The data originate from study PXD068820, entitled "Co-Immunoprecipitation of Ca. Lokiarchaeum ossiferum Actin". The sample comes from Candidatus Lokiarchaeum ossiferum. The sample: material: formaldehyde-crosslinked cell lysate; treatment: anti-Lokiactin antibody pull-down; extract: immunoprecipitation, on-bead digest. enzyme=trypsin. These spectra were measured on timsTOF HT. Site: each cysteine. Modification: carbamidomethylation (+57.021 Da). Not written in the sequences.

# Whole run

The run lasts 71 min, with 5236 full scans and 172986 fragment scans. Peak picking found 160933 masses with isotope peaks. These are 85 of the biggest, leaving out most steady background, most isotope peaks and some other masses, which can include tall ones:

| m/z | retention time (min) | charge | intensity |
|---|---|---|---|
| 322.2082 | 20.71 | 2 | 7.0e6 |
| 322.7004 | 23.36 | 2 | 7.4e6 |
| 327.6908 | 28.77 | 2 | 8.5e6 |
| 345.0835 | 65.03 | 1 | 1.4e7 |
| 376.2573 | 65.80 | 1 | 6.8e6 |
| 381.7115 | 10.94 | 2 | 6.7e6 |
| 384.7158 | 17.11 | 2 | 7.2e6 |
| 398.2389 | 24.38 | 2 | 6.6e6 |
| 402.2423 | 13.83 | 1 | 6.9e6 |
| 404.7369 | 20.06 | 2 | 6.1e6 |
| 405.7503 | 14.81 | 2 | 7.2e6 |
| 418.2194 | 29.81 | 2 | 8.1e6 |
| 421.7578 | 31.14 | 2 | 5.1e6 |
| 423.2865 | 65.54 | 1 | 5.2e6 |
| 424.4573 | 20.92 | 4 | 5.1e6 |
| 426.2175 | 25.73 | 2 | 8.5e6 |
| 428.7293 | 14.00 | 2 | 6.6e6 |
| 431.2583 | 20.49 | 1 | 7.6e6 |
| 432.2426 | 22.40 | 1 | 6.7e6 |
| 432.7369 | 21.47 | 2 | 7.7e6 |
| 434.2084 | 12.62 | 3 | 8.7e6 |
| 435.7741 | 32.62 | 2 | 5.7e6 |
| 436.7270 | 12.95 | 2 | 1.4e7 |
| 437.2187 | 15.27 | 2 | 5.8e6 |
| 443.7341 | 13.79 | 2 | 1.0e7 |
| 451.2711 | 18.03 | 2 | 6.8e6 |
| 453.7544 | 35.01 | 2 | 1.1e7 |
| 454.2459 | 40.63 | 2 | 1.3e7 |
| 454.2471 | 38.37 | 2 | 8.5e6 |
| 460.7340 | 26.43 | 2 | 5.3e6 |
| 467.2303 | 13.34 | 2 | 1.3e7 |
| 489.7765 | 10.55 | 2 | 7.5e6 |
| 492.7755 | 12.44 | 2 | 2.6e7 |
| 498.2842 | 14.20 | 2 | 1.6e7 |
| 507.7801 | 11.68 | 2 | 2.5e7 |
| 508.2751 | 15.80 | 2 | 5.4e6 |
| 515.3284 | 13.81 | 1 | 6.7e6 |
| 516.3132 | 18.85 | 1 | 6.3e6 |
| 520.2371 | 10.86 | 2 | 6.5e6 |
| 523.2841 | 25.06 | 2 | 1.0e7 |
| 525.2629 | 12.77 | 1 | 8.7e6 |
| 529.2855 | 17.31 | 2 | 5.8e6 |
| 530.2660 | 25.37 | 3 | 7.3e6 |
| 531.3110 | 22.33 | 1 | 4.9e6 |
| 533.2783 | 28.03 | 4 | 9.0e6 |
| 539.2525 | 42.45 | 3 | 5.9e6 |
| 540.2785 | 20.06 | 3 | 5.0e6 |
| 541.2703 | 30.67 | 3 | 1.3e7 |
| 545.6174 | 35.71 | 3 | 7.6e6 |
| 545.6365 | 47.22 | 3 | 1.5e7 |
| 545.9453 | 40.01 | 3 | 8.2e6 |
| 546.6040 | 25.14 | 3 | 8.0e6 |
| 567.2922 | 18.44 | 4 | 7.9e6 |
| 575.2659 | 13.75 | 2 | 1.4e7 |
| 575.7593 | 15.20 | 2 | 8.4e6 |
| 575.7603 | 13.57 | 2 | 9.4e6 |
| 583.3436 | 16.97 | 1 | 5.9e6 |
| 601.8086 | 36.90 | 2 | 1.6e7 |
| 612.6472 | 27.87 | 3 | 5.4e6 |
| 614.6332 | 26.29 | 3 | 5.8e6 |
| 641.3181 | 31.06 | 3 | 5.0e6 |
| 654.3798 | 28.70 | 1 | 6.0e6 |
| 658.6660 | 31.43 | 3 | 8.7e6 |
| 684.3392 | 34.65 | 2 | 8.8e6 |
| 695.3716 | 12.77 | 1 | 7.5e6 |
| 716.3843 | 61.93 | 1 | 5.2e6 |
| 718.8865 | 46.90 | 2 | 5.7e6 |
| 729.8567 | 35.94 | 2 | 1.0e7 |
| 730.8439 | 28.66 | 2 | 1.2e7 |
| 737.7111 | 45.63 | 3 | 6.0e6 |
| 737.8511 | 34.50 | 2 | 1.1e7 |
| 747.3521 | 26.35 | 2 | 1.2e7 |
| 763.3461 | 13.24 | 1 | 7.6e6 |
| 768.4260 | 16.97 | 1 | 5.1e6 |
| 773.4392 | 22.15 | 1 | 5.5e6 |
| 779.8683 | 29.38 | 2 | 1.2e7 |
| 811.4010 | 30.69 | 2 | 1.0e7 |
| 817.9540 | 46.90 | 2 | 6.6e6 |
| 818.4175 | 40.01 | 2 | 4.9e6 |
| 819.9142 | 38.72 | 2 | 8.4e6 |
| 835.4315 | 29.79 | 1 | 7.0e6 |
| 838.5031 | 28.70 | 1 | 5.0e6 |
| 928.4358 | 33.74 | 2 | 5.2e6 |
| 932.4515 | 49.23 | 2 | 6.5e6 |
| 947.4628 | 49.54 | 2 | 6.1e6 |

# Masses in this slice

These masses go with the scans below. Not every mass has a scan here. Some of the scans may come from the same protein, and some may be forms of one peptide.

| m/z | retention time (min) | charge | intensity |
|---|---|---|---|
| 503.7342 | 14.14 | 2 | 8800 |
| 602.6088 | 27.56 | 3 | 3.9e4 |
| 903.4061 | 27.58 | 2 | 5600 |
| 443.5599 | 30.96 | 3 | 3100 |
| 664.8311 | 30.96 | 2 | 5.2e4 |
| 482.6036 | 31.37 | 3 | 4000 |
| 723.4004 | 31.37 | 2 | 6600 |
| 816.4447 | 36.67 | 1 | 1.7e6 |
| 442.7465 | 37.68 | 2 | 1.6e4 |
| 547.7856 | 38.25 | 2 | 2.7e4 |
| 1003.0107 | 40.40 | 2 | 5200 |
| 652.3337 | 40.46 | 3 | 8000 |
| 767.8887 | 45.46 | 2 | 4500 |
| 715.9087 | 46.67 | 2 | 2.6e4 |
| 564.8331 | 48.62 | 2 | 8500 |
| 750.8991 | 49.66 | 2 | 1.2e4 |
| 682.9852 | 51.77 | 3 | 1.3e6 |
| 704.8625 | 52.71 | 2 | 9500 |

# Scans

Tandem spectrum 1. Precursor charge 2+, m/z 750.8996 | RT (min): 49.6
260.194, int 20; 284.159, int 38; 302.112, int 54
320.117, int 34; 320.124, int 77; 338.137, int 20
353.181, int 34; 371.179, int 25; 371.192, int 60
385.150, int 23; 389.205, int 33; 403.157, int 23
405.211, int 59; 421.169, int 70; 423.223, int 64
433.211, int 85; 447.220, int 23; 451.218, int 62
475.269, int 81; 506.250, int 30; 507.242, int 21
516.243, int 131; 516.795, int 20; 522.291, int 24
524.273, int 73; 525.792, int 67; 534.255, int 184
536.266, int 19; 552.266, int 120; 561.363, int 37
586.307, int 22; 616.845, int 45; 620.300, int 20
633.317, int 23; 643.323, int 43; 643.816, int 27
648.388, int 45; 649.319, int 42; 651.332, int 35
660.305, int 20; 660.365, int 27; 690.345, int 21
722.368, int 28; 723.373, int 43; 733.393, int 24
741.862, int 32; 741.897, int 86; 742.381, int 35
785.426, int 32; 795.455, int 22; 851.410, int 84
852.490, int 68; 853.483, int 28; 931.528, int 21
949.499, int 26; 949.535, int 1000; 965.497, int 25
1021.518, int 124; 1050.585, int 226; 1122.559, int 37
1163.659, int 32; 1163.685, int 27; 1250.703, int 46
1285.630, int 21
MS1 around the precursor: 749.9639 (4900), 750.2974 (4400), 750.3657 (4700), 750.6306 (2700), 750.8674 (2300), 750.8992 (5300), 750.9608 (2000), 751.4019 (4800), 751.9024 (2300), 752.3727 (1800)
Fragment matches: 260.194 -> y2 +LK, 561.363 -> y5 +SLT, 648.388 -> y6 +S, 795.455 -> y7 +F, 852.490 -> y8 +G, 949.535 -> y9 +P, 475.269 -> y9^2, 1050.585 -> y10 +T, 525.792 -> y10^2, 1163.659 -> y11 +L, 1250.703 -> y12 +S, 338.137 -> b3 +YSS, 451.218 -> b4 +L, 552.266 -> b5 +T, 649.319 -> b6 +P, 931.528 -> y9-H2O, 516.795 -> y10-H2O^2, 616.845 -> y12-H2O^2, 660.365 -> y13-H2O^2, 320.124 -> b3-H2O, 433.211 -> b4-H2O, 534.255 -> b5-H2O, 1122.559 -> b11-H2O, 423.223 -> a4, 524.273 -> a5, 741.897 -> parent-H2O^2, 742.381 -> parent-NH3^2, 389.205 -> int. SSLT
Likeliest peptide: YSSLTPGFSSLTLK
ID confidence: 0.99
Runners-up: none
Source protein: FUZ/MON1/HPS1 first Longin domain-containing protein (NEF87_000732, A0ABY6HLR8)

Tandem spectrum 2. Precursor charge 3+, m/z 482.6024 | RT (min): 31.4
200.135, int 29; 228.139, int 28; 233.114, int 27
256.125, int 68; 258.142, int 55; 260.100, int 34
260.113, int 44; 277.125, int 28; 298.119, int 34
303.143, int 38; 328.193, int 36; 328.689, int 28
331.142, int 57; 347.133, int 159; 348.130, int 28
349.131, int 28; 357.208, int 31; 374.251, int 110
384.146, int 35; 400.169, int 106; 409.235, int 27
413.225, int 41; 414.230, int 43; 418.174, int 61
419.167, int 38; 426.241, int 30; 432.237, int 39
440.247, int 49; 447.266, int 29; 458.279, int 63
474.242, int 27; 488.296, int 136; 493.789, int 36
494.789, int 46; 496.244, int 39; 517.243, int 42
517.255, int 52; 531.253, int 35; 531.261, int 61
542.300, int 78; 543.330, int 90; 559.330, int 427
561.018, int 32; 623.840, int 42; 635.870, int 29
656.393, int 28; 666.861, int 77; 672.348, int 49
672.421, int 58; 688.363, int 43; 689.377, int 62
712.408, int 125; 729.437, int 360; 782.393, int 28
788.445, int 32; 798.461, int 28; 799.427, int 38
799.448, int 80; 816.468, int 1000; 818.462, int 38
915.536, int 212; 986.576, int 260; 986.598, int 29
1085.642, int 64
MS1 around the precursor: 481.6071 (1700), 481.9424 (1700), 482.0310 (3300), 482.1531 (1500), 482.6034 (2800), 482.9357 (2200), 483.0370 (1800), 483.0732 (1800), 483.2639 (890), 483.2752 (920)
Fragment matches: 374.251 -> y3 +ARK, 488.296 -> y4 +N, 559.330 -> y5 +A, 672.421 -> y6 +L, 729.437 -> y7 +G, 816.468 -> y8 +S, 915.536 -> y9 +V, 458.279 -> y9^2, 986.576 -> y10 +A, 493.789 -> y10^2, 1085.642 -> y11 +V, 543.330 -> y11^2, 666.861 -> y13^2 +SC, 531.261 -> b5, 542.300 -> y5-NH3, 328.193 -> y6-NH3^2, 712.408 -> y7-NH3, 798.461 -> y8-H2O, 799.448 -> y8-NH3, 331.142 -> int. CVA, 413.225 -> int. ANAR, 418.174 -> int. SCVA
Likeliest peptide: LSCVAVSGLANARK
ID confidence: 0.99
Runners-up: none
Source protein: NAD(P)H-quinone oxidoreductase subunit I, chloroplastic (NEF87_001209, A0ABY6HR14)

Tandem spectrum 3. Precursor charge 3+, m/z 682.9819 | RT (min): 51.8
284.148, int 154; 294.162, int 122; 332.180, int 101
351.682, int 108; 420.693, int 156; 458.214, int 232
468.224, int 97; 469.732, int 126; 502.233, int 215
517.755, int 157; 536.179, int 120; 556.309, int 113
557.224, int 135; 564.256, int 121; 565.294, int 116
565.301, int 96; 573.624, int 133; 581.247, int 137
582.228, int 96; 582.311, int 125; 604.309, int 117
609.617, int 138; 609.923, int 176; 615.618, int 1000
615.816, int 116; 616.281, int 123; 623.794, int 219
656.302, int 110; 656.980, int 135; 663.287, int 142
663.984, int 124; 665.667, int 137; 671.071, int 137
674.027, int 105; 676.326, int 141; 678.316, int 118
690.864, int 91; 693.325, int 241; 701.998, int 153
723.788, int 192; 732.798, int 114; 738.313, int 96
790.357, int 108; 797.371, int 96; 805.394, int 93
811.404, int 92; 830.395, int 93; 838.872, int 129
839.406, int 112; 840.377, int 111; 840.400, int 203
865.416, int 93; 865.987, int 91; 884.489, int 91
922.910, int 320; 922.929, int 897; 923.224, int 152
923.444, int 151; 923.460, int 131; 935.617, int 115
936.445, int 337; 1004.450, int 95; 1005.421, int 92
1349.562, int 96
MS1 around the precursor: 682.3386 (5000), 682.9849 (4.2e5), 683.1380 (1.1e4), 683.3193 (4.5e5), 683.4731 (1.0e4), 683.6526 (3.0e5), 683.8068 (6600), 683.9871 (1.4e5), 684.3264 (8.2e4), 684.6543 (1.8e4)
Fragment matches: 420.693 -> y7^2, 840.400 -> b7
Likeliest peptide: DWIEAPQYGFMYSTPNK
ID confidence: 0.55
Runners-up: none
Source protein: Uncharacterized protein (NEF87_001465, A0ABY6HNS8), if the peptide is right

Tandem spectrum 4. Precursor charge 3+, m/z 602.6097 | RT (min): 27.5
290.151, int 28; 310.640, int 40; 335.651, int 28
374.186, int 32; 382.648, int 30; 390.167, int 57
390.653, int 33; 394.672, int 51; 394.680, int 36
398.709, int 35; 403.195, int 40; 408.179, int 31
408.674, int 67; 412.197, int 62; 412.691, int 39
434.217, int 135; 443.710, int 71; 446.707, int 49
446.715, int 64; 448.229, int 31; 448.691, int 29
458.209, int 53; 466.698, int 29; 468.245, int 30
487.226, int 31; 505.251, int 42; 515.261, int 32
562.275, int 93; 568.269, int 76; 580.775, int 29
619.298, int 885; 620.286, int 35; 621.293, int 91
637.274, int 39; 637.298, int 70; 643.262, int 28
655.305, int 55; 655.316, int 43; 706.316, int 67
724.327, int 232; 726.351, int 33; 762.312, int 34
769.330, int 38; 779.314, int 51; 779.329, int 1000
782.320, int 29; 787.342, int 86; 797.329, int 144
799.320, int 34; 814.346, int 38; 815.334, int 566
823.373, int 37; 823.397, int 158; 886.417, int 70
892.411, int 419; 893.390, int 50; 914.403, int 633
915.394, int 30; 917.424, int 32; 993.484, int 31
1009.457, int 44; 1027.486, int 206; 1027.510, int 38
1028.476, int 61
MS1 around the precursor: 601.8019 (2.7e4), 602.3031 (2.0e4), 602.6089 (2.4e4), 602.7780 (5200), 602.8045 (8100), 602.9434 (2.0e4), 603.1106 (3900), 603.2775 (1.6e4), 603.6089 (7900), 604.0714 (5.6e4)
Fragment matches: 434.217 -> y3 +CVR, 562.275 -> y4 +Q, 619.298 -> y5 +G, 779.329 -> y6 +C, 390.167 -> y6^2, 892.411 -> y7 +L, 446.707 -> y7^2, 568.269 -> b5, 655.305 -> b6 +S, 815.334 -> b7 +C, 914.403 -> b8 +V, 1027.486 -> b9 +L, 787.342 -> y13-H2O^2, 637.298 -> b6-H2O, 797.329 -> b7-H2O
Likeliest peptide: TIHESSCVLCGQCVR
ID confidence: 0.99
Runners-up: none
Source protein: NAD(P)H-quinone oxidoreductase subunit I, chloroplastic (NEF87_001209, A0ABY6HR14)

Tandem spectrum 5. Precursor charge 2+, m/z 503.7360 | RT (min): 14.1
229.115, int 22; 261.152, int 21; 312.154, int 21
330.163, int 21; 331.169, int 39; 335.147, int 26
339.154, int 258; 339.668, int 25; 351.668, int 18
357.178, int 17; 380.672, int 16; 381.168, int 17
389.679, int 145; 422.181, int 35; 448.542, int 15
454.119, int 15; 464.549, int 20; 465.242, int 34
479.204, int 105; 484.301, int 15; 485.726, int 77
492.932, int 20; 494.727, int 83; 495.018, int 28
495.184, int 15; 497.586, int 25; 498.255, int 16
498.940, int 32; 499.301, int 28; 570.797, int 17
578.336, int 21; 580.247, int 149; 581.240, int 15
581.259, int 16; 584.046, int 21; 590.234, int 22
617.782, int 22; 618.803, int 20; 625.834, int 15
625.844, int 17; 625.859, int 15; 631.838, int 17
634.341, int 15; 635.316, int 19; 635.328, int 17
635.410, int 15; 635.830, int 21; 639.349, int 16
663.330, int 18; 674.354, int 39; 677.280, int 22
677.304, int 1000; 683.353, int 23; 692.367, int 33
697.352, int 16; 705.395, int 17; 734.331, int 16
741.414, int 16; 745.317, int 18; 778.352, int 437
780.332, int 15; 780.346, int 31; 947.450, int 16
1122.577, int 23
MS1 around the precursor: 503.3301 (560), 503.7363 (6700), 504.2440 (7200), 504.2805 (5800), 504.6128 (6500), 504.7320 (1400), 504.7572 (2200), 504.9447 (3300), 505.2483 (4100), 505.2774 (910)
Fragment matches: 335.147 -> y2 +CR, 422.181 -> y3 +S, 479.204 -> y4 +G, 580.247 -> y5 +T, 677.304 -> y6 +P, 339.154 -> y6^2, 778.352 -> y7 +T, 389.679 -> y7^2, 229.115 -> b2 +EV, 330.163 -> b3 +T, 380.672 -> y7-H2O^2, 381.168 -> y7-NH3^2, 312.154 -> b3-H2O, 494.727 -> parent-H2O^2, 357.178 -> int. TPTG
Likeliest peptide: EVTPTGSCR
ID confidence: 0.99
Runners-up: none
Source protein: NAD(P)H-quinone oxidoreductase subunit I, chloroplastic (NEF87_001209, A0ABY6HR14)

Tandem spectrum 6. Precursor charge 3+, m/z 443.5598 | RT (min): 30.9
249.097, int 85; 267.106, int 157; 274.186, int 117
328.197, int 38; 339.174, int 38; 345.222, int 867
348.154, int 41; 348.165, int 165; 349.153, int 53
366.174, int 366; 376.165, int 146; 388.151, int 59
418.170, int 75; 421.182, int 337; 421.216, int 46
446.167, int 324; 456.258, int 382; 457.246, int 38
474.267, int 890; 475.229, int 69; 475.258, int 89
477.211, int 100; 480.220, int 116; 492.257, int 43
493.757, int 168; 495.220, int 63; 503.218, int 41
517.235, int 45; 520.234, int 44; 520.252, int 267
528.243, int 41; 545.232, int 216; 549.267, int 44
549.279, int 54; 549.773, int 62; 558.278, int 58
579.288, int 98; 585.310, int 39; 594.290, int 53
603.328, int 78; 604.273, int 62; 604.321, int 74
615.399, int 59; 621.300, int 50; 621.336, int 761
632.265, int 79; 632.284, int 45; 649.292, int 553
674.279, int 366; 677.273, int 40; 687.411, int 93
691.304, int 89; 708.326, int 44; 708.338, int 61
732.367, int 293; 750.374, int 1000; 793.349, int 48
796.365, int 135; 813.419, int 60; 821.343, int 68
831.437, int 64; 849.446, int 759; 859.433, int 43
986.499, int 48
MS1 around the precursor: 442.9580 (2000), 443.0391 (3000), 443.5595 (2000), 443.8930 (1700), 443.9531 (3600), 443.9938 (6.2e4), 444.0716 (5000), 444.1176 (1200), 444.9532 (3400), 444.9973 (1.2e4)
Fragment matches: 274.186 -> y2 +VR, 345.222 -> y3 +A, 474.267 -> y4 +E, 621.336 -> y5 +F, 750.374 -> y6 +E, 849.446 -> y7 +V, 986.499 -> y8 +H, 493.757 -> y8^2, 558.278 -> y9^2 +E, 480.220 -> b4, 579.288 -> b5 +V, 708.326 -> b6 +E, 528.243 -> b9^2 +FEA, 328.197 -> y3-NH3, 456.258 -> y4-H2O, 603.328 -> y5-H2O, 732.367 -> y6-H2O, 831.437 -> y7-H2O, 549.267 -> y9-H2O^2, 691.304 -> b6-NH3, 249.097 -> int. EH-H2O, 267.106 -> int. EH, 348.154 -> int. FEA, 495.220 -> int. EHVE
Likeliest peptide: NVEHVEFEAVR
ID confidence: 0.99
Runners-up: none
Source protein: NAD(P)H-quinone oxidoreductase subunit I, chloroplastic (NEF87_001209, A0ABY6HR14)

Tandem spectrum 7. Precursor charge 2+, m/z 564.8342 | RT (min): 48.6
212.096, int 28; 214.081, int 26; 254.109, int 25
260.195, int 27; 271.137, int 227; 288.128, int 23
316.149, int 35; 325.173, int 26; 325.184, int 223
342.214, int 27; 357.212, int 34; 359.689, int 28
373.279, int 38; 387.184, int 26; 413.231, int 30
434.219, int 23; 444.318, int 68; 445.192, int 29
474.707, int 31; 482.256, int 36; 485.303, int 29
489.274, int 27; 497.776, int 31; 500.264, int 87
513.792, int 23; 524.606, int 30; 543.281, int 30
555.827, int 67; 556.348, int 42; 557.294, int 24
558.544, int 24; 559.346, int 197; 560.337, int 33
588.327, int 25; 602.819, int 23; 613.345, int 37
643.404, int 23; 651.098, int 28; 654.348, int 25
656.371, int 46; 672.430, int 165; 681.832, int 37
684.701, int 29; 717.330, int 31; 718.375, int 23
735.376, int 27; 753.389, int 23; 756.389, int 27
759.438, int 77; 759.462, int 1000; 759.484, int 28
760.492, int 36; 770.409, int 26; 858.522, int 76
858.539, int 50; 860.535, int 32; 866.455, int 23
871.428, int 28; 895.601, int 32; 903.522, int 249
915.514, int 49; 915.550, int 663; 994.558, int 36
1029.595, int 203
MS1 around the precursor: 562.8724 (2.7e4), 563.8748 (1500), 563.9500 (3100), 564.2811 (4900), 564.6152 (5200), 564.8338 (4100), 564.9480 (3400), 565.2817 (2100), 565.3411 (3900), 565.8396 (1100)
Fragment matches: 260.195 -> y2 +IK, 373.279 -> y3 +L, 444.318 -> y4 +A, 559.346 -> y5 +D, 672.430 -> y6 +L, 759.462 -> y7 +S, 858.522 -> y8 +V, 915.550 -> y9 +G, 1029.595 -> y10 +N, 271.137 -> b3 +VNG, 756.389 -> b8, 555.827 -> parent-H2O^2, 316.149 -> int. SLD, 357.212 -> int. GVSL
Likeliest peptide: VNGVSLDALIK
ID confidence: 0.99
Runners-up: none
Source protein: Small ribosomal subunit protein uS12 (rps12, A0ABY6HP38)

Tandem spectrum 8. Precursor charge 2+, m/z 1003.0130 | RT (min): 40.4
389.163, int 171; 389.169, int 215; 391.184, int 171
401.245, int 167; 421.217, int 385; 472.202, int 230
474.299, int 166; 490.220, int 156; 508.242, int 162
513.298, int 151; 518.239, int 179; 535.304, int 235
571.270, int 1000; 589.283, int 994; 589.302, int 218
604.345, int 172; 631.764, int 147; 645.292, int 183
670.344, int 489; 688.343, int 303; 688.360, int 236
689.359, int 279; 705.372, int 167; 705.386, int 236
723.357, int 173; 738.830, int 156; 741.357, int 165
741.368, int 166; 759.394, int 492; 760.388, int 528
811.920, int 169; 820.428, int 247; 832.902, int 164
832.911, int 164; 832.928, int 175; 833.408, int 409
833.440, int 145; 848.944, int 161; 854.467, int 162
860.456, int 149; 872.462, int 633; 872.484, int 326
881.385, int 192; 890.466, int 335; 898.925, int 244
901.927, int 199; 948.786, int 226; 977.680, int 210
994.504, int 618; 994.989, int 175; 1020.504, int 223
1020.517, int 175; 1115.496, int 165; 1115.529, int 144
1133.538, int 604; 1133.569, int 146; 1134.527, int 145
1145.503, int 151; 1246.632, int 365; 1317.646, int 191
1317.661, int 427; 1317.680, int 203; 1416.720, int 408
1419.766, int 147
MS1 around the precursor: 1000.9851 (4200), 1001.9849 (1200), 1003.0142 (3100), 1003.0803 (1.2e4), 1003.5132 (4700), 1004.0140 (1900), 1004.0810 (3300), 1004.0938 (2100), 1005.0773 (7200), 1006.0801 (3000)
Fragment matches: 705.372 -> y7, 833.440 -> y8 +Q, 890.466 -> y9 +G, 1133.538 -> y11 +NE, 1246.632 -> y12 +I, 1317.661 -> y13 +A, 1416.720 -> y14 +V, 389.169 -> b4, 490.220 -> b5 +T, 589.283 -> b6 +V, 688.343 -> b7 +V, 759.394 -> b8 +A, 872.462 -> b9 +I, 1115.529 -> y11-H2O, 472.202 -> b5-H2O, 571.270 -> b6-H2O, 670.344 -> b7-H2O, 741.368 -> b8-H2O, 854.467 -> b9-H2O, 994.504 -> parent-NH3^2
Likeliest peptide: ATDTTVVAINEGQTALDGTK
ID confidence: 0.90
Runners-up: none
Source protein: Methyl-accepting chemotaxis protein (NEF87_001963, A0ABY6HQQ4)

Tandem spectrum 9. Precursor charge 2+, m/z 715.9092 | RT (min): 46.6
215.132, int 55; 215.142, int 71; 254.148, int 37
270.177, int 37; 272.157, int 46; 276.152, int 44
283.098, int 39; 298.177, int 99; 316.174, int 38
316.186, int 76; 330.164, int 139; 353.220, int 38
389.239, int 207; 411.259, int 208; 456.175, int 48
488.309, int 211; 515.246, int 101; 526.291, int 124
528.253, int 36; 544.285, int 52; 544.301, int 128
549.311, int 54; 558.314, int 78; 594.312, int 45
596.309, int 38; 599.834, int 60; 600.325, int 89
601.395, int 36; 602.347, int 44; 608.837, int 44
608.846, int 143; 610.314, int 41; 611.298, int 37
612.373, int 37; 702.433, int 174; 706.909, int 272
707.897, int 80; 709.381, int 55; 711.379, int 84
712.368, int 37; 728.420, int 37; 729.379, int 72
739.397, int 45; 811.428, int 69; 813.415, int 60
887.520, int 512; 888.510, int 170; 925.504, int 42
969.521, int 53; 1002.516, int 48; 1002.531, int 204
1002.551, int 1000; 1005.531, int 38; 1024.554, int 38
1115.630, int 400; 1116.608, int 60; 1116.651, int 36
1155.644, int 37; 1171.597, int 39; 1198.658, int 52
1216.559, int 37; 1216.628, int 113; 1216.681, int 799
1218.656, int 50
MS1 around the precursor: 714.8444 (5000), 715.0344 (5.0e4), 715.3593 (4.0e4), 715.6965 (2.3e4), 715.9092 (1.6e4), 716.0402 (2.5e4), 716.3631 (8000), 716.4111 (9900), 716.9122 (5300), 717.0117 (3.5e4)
Fragment matches: 276.152 -> y2 +EK, 389.239 -> y3 +L, 488.309 -> y4 +V, 601.395 -> y5 +I, 702.433 -> y6 +T, 887.520 -> y8 +GQ, 1002.551 -> y9 +D, 1115.630 -> y10 +I, 558.314 -> y10^2, 1216.681 -> y11 +T, 608.846 -> y11^2, 215.142 -> b2 +TI, 316.186 -> b3 +T, 544.301 -> b5 +ID, 729.379 -> b7 +GQ, 1155.644 -> b11, 549.311 -> y10-H2O^2, 1198.658 -> y11-H2O, 599.834 -> y11-H2O^2, 600.325 -> y11-NH3^2, 298.177 -> b3-H2O, 411.259 -> b4-H2O, 526.291 -> b5-H2O, 711.379 -> b7-H2O, 813.415 -> b8-NH3, 925.504 -> b9-H2O, 1024.554 -> b10-H2O, 706.909 -> parent-H2O^2, 330.164 -> int. TID
Likeliest peptide: TITIDGQTIVLEK
ID confidence: 0.99
Runners-up: none
Source protein: NAD(P)H-quinone oxidoreductase subunit I, chloroplastic (NEF87_001209, A0ABY6HR14)

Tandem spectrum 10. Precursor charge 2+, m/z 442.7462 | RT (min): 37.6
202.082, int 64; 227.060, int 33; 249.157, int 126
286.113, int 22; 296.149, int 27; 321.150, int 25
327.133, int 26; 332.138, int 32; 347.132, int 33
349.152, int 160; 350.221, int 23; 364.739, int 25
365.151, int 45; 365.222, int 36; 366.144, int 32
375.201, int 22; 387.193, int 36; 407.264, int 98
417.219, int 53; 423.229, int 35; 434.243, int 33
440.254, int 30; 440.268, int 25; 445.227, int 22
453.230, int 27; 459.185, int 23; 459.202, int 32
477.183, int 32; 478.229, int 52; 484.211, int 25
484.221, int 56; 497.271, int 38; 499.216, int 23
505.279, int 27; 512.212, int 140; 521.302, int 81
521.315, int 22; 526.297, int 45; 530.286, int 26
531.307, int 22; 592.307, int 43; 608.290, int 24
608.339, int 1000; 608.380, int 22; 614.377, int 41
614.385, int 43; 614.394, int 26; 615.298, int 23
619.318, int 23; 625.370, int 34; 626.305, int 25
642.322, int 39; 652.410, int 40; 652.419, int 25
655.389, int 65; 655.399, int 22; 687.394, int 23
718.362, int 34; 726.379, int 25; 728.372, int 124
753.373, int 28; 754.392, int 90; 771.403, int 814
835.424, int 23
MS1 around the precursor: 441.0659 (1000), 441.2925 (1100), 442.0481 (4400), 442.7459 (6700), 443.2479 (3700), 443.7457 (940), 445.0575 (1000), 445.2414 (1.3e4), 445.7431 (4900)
Fragment matches: 407.264 -> y3 +FLK, 521.302 -> y4 +N, 608.339 -> y5 +S, 771.403 -> y6 +Y, 478.229 -> b4, 249.157 -> a2, 202.082 -> int. SN, 349.152 -> int. SNF, 375.201 -> int. NFL, 512.212 -> int. YSNF
Likeliest peptide: LYSNFLK
ID confidence: 0.90
Runners-up: none
Source protein: NAD(P)H-quinone oxidoreductase subunit I, chloroplastic (NEF87_001209, A0ABY6HR14)

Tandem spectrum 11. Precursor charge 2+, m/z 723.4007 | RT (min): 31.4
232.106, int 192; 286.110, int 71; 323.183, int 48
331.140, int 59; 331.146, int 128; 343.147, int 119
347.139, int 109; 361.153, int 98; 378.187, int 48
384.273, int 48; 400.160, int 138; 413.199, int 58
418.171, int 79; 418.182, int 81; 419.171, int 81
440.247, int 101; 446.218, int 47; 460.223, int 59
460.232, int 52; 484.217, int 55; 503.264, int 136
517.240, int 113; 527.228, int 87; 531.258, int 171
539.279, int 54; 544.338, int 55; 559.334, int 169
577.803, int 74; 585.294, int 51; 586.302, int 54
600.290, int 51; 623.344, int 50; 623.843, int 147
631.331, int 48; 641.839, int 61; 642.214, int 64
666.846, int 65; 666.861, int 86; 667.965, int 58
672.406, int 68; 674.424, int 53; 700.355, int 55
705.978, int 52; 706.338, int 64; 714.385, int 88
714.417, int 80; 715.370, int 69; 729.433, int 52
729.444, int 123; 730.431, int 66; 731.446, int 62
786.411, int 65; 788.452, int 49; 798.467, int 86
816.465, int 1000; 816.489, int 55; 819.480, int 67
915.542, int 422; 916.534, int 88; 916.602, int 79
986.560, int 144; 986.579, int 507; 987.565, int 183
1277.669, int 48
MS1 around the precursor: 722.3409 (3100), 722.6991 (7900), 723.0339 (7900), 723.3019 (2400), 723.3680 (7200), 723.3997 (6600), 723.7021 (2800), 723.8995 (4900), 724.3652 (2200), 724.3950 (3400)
The same neutral mass as scan 2, at another charge and at about the same time. Shared peaks include that scan's b5, y5, y6, y7, y8, y9, y10 and y13^2.
Fragment matches: 559.334 -> y5, 672.406 -> y6 +L, 729.433 -> y7 +G, 816.465 -> y8 +S, 915.542 -> y9 +V, 986.579 -> y10 +A, 623.344 -> y12^2 +CV, 666.861 -> y13^2 +S, 361.153 -> b3 +LSC, 460.223 -> b4 +V, 531.258 -> b5 +A, 798.467 -> y8-H2O, 343.147 -> b3-H2O, 641.839 -> b13-NH3^2, 503.264 -> a5, 714.385 -> parent-H2O^2, 331.146 -> int. CVA, 347.139 -> int. SCV
Likeliest peptide: LSCVAVSGLANARK
ID confidence: 0.99
Runners-up: none
Source protein: NAD(P)H-quinone oxidoreductase subunit I, chloroplastic (NEF87_001209, A0ABY6HR14)

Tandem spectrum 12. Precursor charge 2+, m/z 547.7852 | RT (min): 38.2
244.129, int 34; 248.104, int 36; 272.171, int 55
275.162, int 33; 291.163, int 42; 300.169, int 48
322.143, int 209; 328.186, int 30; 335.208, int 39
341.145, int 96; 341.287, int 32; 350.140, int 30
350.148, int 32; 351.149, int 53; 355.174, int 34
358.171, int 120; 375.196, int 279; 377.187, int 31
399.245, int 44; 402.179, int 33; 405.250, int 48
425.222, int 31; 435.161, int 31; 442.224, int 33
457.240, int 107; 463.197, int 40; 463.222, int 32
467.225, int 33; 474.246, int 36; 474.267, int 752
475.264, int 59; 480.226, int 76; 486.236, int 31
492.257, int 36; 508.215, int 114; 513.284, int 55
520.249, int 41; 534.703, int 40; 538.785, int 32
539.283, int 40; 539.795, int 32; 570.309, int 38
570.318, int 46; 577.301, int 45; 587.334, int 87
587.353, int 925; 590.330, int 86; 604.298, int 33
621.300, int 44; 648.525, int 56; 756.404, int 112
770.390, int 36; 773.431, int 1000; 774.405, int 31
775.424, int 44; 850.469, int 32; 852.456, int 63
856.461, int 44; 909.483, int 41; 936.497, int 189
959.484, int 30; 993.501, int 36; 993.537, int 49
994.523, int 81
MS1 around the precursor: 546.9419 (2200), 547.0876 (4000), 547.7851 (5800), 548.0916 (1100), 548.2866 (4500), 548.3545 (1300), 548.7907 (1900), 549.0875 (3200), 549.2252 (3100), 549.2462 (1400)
Fragment matches: 375.196 -> y3 +NNK, 474.267 -> y4 +V, 587.353 -> y5 +L, 773.431 -> y6 +W, 936.497 -> y7 +Y, 993.501 -> y8 +G, 322.143 -> b3 +TGY, 508.215 -> b4 +W, 621.300 -> b5 +L, 244.129 -> y2-NH3, 358.171 -> y3-NH3, 457.240 -> y4-NH3, 570.318 -> y5-NH3, 756.404 -> y6-NH3, 480.226 -> a4, 538.785 -> parent-H2O^2, 300.169 -> int. WL, 350.148 -> int. YW, 513.284 -> int. WLVN, 539.283 -> parent-H2O^2 13C
Likeliest peptide: TGYWLVNNK
ID confidence: 0.99
Runners-up: none
Source protein: NAD(P)H-quinone oxidoreductase subunit I, chloroplastic (NEF87_001209, A0ABY6HR14)

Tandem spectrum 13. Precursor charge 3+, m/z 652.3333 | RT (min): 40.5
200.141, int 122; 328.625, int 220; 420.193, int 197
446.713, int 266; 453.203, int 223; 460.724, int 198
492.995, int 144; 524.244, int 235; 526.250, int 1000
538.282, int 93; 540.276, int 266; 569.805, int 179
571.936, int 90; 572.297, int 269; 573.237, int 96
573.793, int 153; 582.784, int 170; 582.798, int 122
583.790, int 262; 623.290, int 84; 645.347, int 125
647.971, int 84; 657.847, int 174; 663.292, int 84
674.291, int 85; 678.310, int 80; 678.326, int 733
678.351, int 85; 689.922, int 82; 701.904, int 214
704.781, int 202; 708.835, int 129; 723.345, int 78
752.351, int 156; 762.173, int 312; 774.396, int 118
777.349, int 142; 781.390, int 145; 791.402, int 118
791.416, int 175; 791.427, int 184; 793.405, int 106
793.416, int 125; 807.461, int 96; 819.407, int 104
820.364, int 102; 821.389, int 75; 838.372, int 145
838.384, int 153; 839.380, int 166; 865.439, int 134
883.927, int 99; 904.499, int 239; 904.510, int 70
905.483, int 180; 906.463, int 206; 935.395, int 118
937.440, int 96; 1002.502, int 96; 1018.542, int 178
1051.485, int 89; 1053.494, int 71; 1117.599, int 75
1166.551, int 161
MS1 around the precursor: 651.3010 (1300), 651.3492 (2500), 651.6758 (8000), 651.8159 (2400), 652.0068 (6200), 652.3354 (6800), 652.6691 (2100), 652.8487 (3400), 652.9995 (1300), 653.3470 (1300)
Fragment matches: 678.326 -> y6, 791.402 -> y7 +I, 904.499 -> y8 +I, 1018.542 -> y9 +N, 1117.599 -> y10 +V, 781.390 -> y14^2, 623.290 -> b6, 838.384 -> b8 +QS, 937.440 -> b9 +V, 1051.485 -> b10 +N, 526.250 -> b10^2, 582.798 -> b11^2 +I, 774.396 -> y7-NH3, 657.847 -> y12-H2O^2, 820.364 -> b8-H2O, 460.724 -> b9-NH3^2, 573.793 -> b11-H2O^2
Likeliest peptide: GAQHQTQSVNIISDAVMR
ID confidence: 0.90
Runners-up: none
Source protein: Methyl-accepting chemotaxis protein (NEF87_001963, A0ABY6HQQ4)

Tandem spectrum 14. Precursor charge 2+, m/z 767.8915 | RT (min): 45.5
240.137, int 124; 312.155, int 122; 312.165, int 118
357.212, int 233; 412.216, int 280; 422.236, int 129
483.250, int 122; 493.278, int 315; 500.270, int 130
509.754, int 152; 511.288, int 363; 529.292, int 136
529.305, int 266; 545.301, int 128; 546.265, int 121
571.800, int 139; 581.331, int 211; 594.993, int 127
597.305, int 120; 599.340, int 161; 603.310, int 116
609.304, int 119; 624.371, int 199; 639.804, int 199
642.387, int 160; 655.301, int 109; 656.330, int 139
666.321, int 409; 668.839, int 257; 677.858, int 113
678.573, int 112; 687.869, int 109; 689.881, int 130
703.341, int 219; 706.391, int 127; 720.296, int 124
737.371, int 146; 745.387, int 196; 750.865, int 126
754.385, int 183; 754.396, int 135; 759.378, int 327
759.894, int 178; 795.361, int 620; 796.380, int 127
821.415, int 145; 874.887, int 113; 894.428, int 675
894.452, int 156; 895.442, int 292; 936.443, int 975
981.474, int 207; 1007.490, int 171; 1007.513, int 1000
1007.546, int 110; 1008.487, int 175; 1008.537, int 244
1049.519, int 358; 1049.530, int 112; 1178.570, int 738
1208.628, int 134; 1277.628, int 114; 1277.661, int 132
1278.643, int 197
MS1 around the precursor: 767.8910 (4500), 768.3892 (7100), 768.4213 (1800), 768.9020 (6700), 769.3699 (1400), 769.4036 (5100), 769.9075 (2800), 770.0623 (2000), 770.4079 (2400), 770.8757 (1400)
Fragment matches: 706.391 -> y6, 821.415 -> y7 +D, 936.443 -> y8 +D, 1049.530 -> y9 +L, 1178.570 -> y10 +E, 1277.628 -> y11 +V, 357.212 -> b4, 599.340 -> b6 +EL, 240.137 -> b3-H2O, 581.331 -> b6-H2O, 759.378 -> parent-NH3^2
Likeliest peptide: GTVVELDDNQFGIK
ID confidence: 0.90
Runners-up: none
Source protein: Uncharacterized protein (NEF87_001465, A0ABY6HNS8)
Another precursor seems to contribute: AGVTTVIVEGAEAYR (2+), giving 609.304 -> y5, 642.387 -> b7, 666.321 -> y6, 795.361 -> y7, 894.428 -> y8, 1007.513 -> y9

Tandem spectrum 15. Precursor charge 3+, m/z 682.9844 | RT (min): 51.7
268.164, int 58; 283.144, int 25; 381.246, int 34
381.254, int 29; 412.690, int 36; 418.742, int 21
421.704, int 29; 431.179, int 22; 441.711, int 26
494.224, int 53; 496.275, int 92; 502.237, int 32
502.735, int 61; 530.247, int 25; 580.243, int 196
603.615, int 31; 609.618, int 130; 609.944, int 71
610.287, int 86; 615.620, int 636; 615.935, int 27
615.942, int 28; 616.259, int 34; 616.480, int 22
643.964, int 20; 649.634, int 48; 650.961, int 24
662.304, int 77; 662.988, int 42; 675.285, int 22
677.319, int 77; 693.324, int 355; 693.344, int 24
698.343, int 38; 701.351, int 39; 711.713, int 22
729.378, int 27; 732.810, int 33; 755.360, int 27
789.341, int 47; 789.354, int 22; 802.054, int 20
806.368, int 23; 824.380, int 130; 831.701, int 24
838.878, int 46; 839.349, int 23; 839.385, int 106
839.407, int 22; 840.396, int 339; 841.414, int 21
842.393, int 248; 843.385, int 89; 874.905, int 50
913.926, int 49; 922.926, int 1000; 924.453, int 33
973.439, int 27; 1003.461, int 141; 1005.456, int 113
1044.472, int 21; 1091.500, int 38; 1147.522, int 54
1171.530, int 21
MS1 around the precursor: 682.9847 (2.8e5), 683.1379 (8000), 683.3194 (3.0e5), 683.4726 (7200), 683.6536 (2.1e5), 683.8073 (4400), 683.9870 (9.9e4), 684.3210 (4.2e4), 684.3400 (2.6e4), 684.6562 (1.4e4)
Fragment matches: none made
Likeliest peptide: unknown

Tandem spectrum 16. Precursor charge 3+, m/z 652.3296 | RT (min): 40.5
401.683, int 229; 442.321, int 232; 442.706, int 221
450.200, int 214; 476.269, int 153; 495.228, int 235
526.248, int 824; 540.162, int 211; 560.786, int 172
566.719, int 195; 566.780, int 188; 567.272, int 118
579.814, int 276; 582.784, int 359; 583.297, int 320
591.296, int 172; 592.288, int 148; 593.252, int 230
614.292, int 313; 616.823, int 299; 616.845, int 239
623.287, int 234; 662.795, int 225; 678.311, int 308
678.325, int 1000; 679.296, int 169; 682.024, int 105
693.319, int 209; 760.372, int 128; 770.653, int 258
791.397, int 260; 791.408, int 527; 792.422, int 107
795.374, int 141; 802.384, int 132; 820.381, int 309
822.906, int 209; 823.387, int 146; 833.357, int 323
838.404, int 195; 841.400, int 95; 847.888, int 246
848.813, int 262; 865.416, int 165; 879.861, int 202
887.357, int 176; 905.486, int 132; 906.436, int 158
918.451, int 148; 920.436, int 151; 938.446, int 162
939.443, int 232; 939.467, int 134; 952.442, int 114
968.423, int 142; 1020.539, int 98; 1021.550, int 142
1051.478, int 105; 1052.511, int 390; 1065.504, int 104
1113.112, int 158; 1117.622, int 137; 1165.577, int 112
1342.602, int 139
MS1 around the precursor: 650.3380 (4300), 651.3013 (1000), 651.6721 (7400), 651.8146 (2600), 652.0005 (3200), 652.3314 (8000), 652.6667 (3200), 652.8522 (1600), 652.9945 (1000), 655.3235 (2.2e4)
The same precursor as scan 13 and at about the same time. The peaks in common include that scan's b6, b10, b10^2, b11^2, y6, y7 and y10.
Fragment matches: 476.269 -> y4, 591.296 -> y5 +D, 678.325 -> y6 +S, 791.408 -> y7 +I, 1117.622 -> y10 +VNI, 623.287 -> b6, 1051.478 -> b10, 526.248 -> b10^2, 582.784 -> b11^2 +I, 820.381 -> b8-H2O, 920.436 -> b9-NH3, 495.228 -> int. QHQT
Likeliest peptide: GAQHQTQSVNIISDAVMR
ID confidence: 0.90
Runners-up: none
Source protein: Methyl-accepting chemotaxis protein (NEF87_001963, A0ABY6HQQ4)

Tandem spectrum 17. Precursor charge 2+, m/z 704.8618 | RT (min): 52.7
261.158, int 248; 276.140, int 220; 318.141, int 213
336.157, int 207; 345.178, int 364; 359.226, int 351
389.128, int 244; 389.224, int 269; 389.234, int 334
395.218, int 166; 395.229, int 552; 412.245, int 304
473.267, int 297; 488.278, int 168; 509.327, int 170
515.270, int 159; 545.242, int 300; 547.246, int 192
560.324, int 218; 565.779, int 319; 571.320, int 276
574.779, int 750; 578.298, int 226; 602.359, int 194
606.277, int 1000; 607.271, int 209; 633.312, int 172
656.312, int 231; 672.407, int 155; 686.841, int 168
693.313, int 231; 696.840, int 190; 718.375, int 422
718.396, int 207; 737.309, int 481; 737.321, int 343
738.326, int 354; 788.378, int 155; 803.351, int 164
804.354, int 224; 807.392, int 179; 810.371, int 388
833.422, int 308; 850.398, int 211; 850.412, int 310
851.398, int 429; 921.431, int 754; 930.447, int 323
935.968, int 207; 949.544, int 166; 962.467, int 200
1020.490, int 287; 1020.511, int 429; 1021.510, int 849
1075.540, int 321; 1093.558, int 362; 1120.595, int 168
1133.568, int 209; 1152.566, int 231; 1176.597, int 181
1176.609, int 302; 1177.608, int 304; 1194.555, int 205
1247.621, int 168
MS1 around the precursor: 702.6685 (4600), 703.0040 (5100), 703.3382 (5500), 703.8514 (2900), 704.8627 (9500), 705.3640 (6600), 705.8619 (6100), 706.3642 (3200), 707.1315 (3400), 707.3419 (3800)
Fragment matches: 606.277 -> y5, 737.309 -> y6 +M, 850.398 -> y7 +I, 921.431 -> y8 +A, 1020.511 -> y9 +V, 574.779 -> y10^2 +Q, 261.158 -> b2 +IF, 389.224 -> b3 +Q, 488.278 -> b4 +V, 672.407 -> b6 +AI, 389.128 -> int. MPC
Likeliest peptide: IFQVAIMPCMAK
ID confidence: 0.99
Runners-up: none
Source protein: NAD(P)H-quinone oxidoreductase subunit I, chloroplastic (NEF87_001209, A0ABY6HR14)

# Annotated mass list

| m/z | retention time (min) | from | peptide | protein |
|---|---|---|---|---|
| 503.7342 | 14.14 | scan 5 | EVTPTGSCR | NAD(P)H-quinone oxidoreductase subunit I, chloroplastic (A0ABY6HR14) |
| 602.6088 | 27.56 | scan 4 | TIHESSCVLCGQCVR | NAD(P)H-quinone oxidoreductase subunit I, chloroplastic (A0ABY6HR14) |
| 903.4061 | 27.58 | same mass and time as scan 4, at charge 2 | TIHESSCVLCGQCVR | NAD(P)H-quinone oxidoreductase subunit I, chloroplastic (A0ABY6HR14) |
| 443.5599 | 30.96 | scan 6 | NVEHVEFEAVR | NAD(P)H-quinone oxidoreductase subunit I, chloroplastic (A0ABY6HR14) |
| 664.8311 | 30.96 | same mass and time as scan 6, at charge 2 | NVEHVEFEAVR | NAD(P)H-quinone oxidoreductase subunit I, chloroplastic (A0ABY6HR14) |
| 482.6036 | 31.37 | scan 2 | LSCVAVSGLANARK | NAD(P)H-quinone oxidoreductase subunit I, chloroplastic (A0ABY6HR14) |
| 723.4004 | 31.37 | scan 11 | LSCVAVSGLANARK | NAD(P)H-quinone oxidoreductase subunit I, chloroplastic (A0ABY6HR14) |
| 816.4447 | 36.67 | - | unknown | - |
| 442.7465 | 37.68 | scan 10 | LYSNFLK | NAD(P)H-quinone oxidoreductase subunit I, chloroplastic (A0ABY6HR14) |
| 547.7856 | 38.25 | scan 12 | TGYWLVNNK | NAD(P)H-quinone oxidoreductase subunit I, chloroplastic (A0ABY6HR14) |
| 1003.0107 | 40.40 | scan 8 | ATDTTVVAINEGQTALDGTK | Methyl-accepting chemotaxis protein (A0ABY6HQQ4) |
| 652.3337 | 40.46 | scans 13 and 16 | GAQHQTQSVNIISDAVMR | Methyl-accepting chemotaxis protein (A0ABY6HQQ4) |
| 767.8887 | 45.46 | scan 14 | GTVVELDDNQFGIK | Uncharacterized protein (A0ABY6HNS8) |
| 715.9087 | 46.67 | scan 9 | TITIDGQTIVLEK | NAD(P)H-quinone oxidoreductase subunit I, chloroplastic (A0ABY6HR14) |
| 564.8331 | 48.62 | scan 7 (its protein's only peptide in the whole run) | VNGVSLDALIK | rps12 (rests on one peptide) |
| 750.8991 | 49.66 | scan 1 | YSSLTPGFSSLTLK | FUZ/MON1/HPS1 first Longin domain-containing protein (A0ABY6HLR8) |
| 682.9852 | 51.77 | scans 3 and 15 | DWIEAPQYGFMYSTPNK (uncertain) | Uncharacterized protein (A0ABY6HNS8), if the peptide is right |
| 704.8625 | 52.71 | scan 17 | IFQVAIMPCMAK | NAD(P)H-quinone oxidoreductase subunit I, chloroplastic (A0ABY6HR14) |

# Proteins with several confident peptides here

- Scans 2, 4, 5, 6, 9, 10, 11, 12 and 17: 8 peptides of NAD(P)H-quinone oxidoreductase subunit I, chloroplastic (NEF87_001209, A0ABY6HR14). These scans cover residues 5-17, 40-48, 185-199, 348-359, 431-450, 468-481 and 549-555 of its 579 residues.
- Scans 8, 13 and 16: 2 peptides of Methyl-accepting chemotaxis protein (NEF87_001963, A0ABY6HQQ4). These scans cover residues 552-569 and 706-725 of its 815 residues.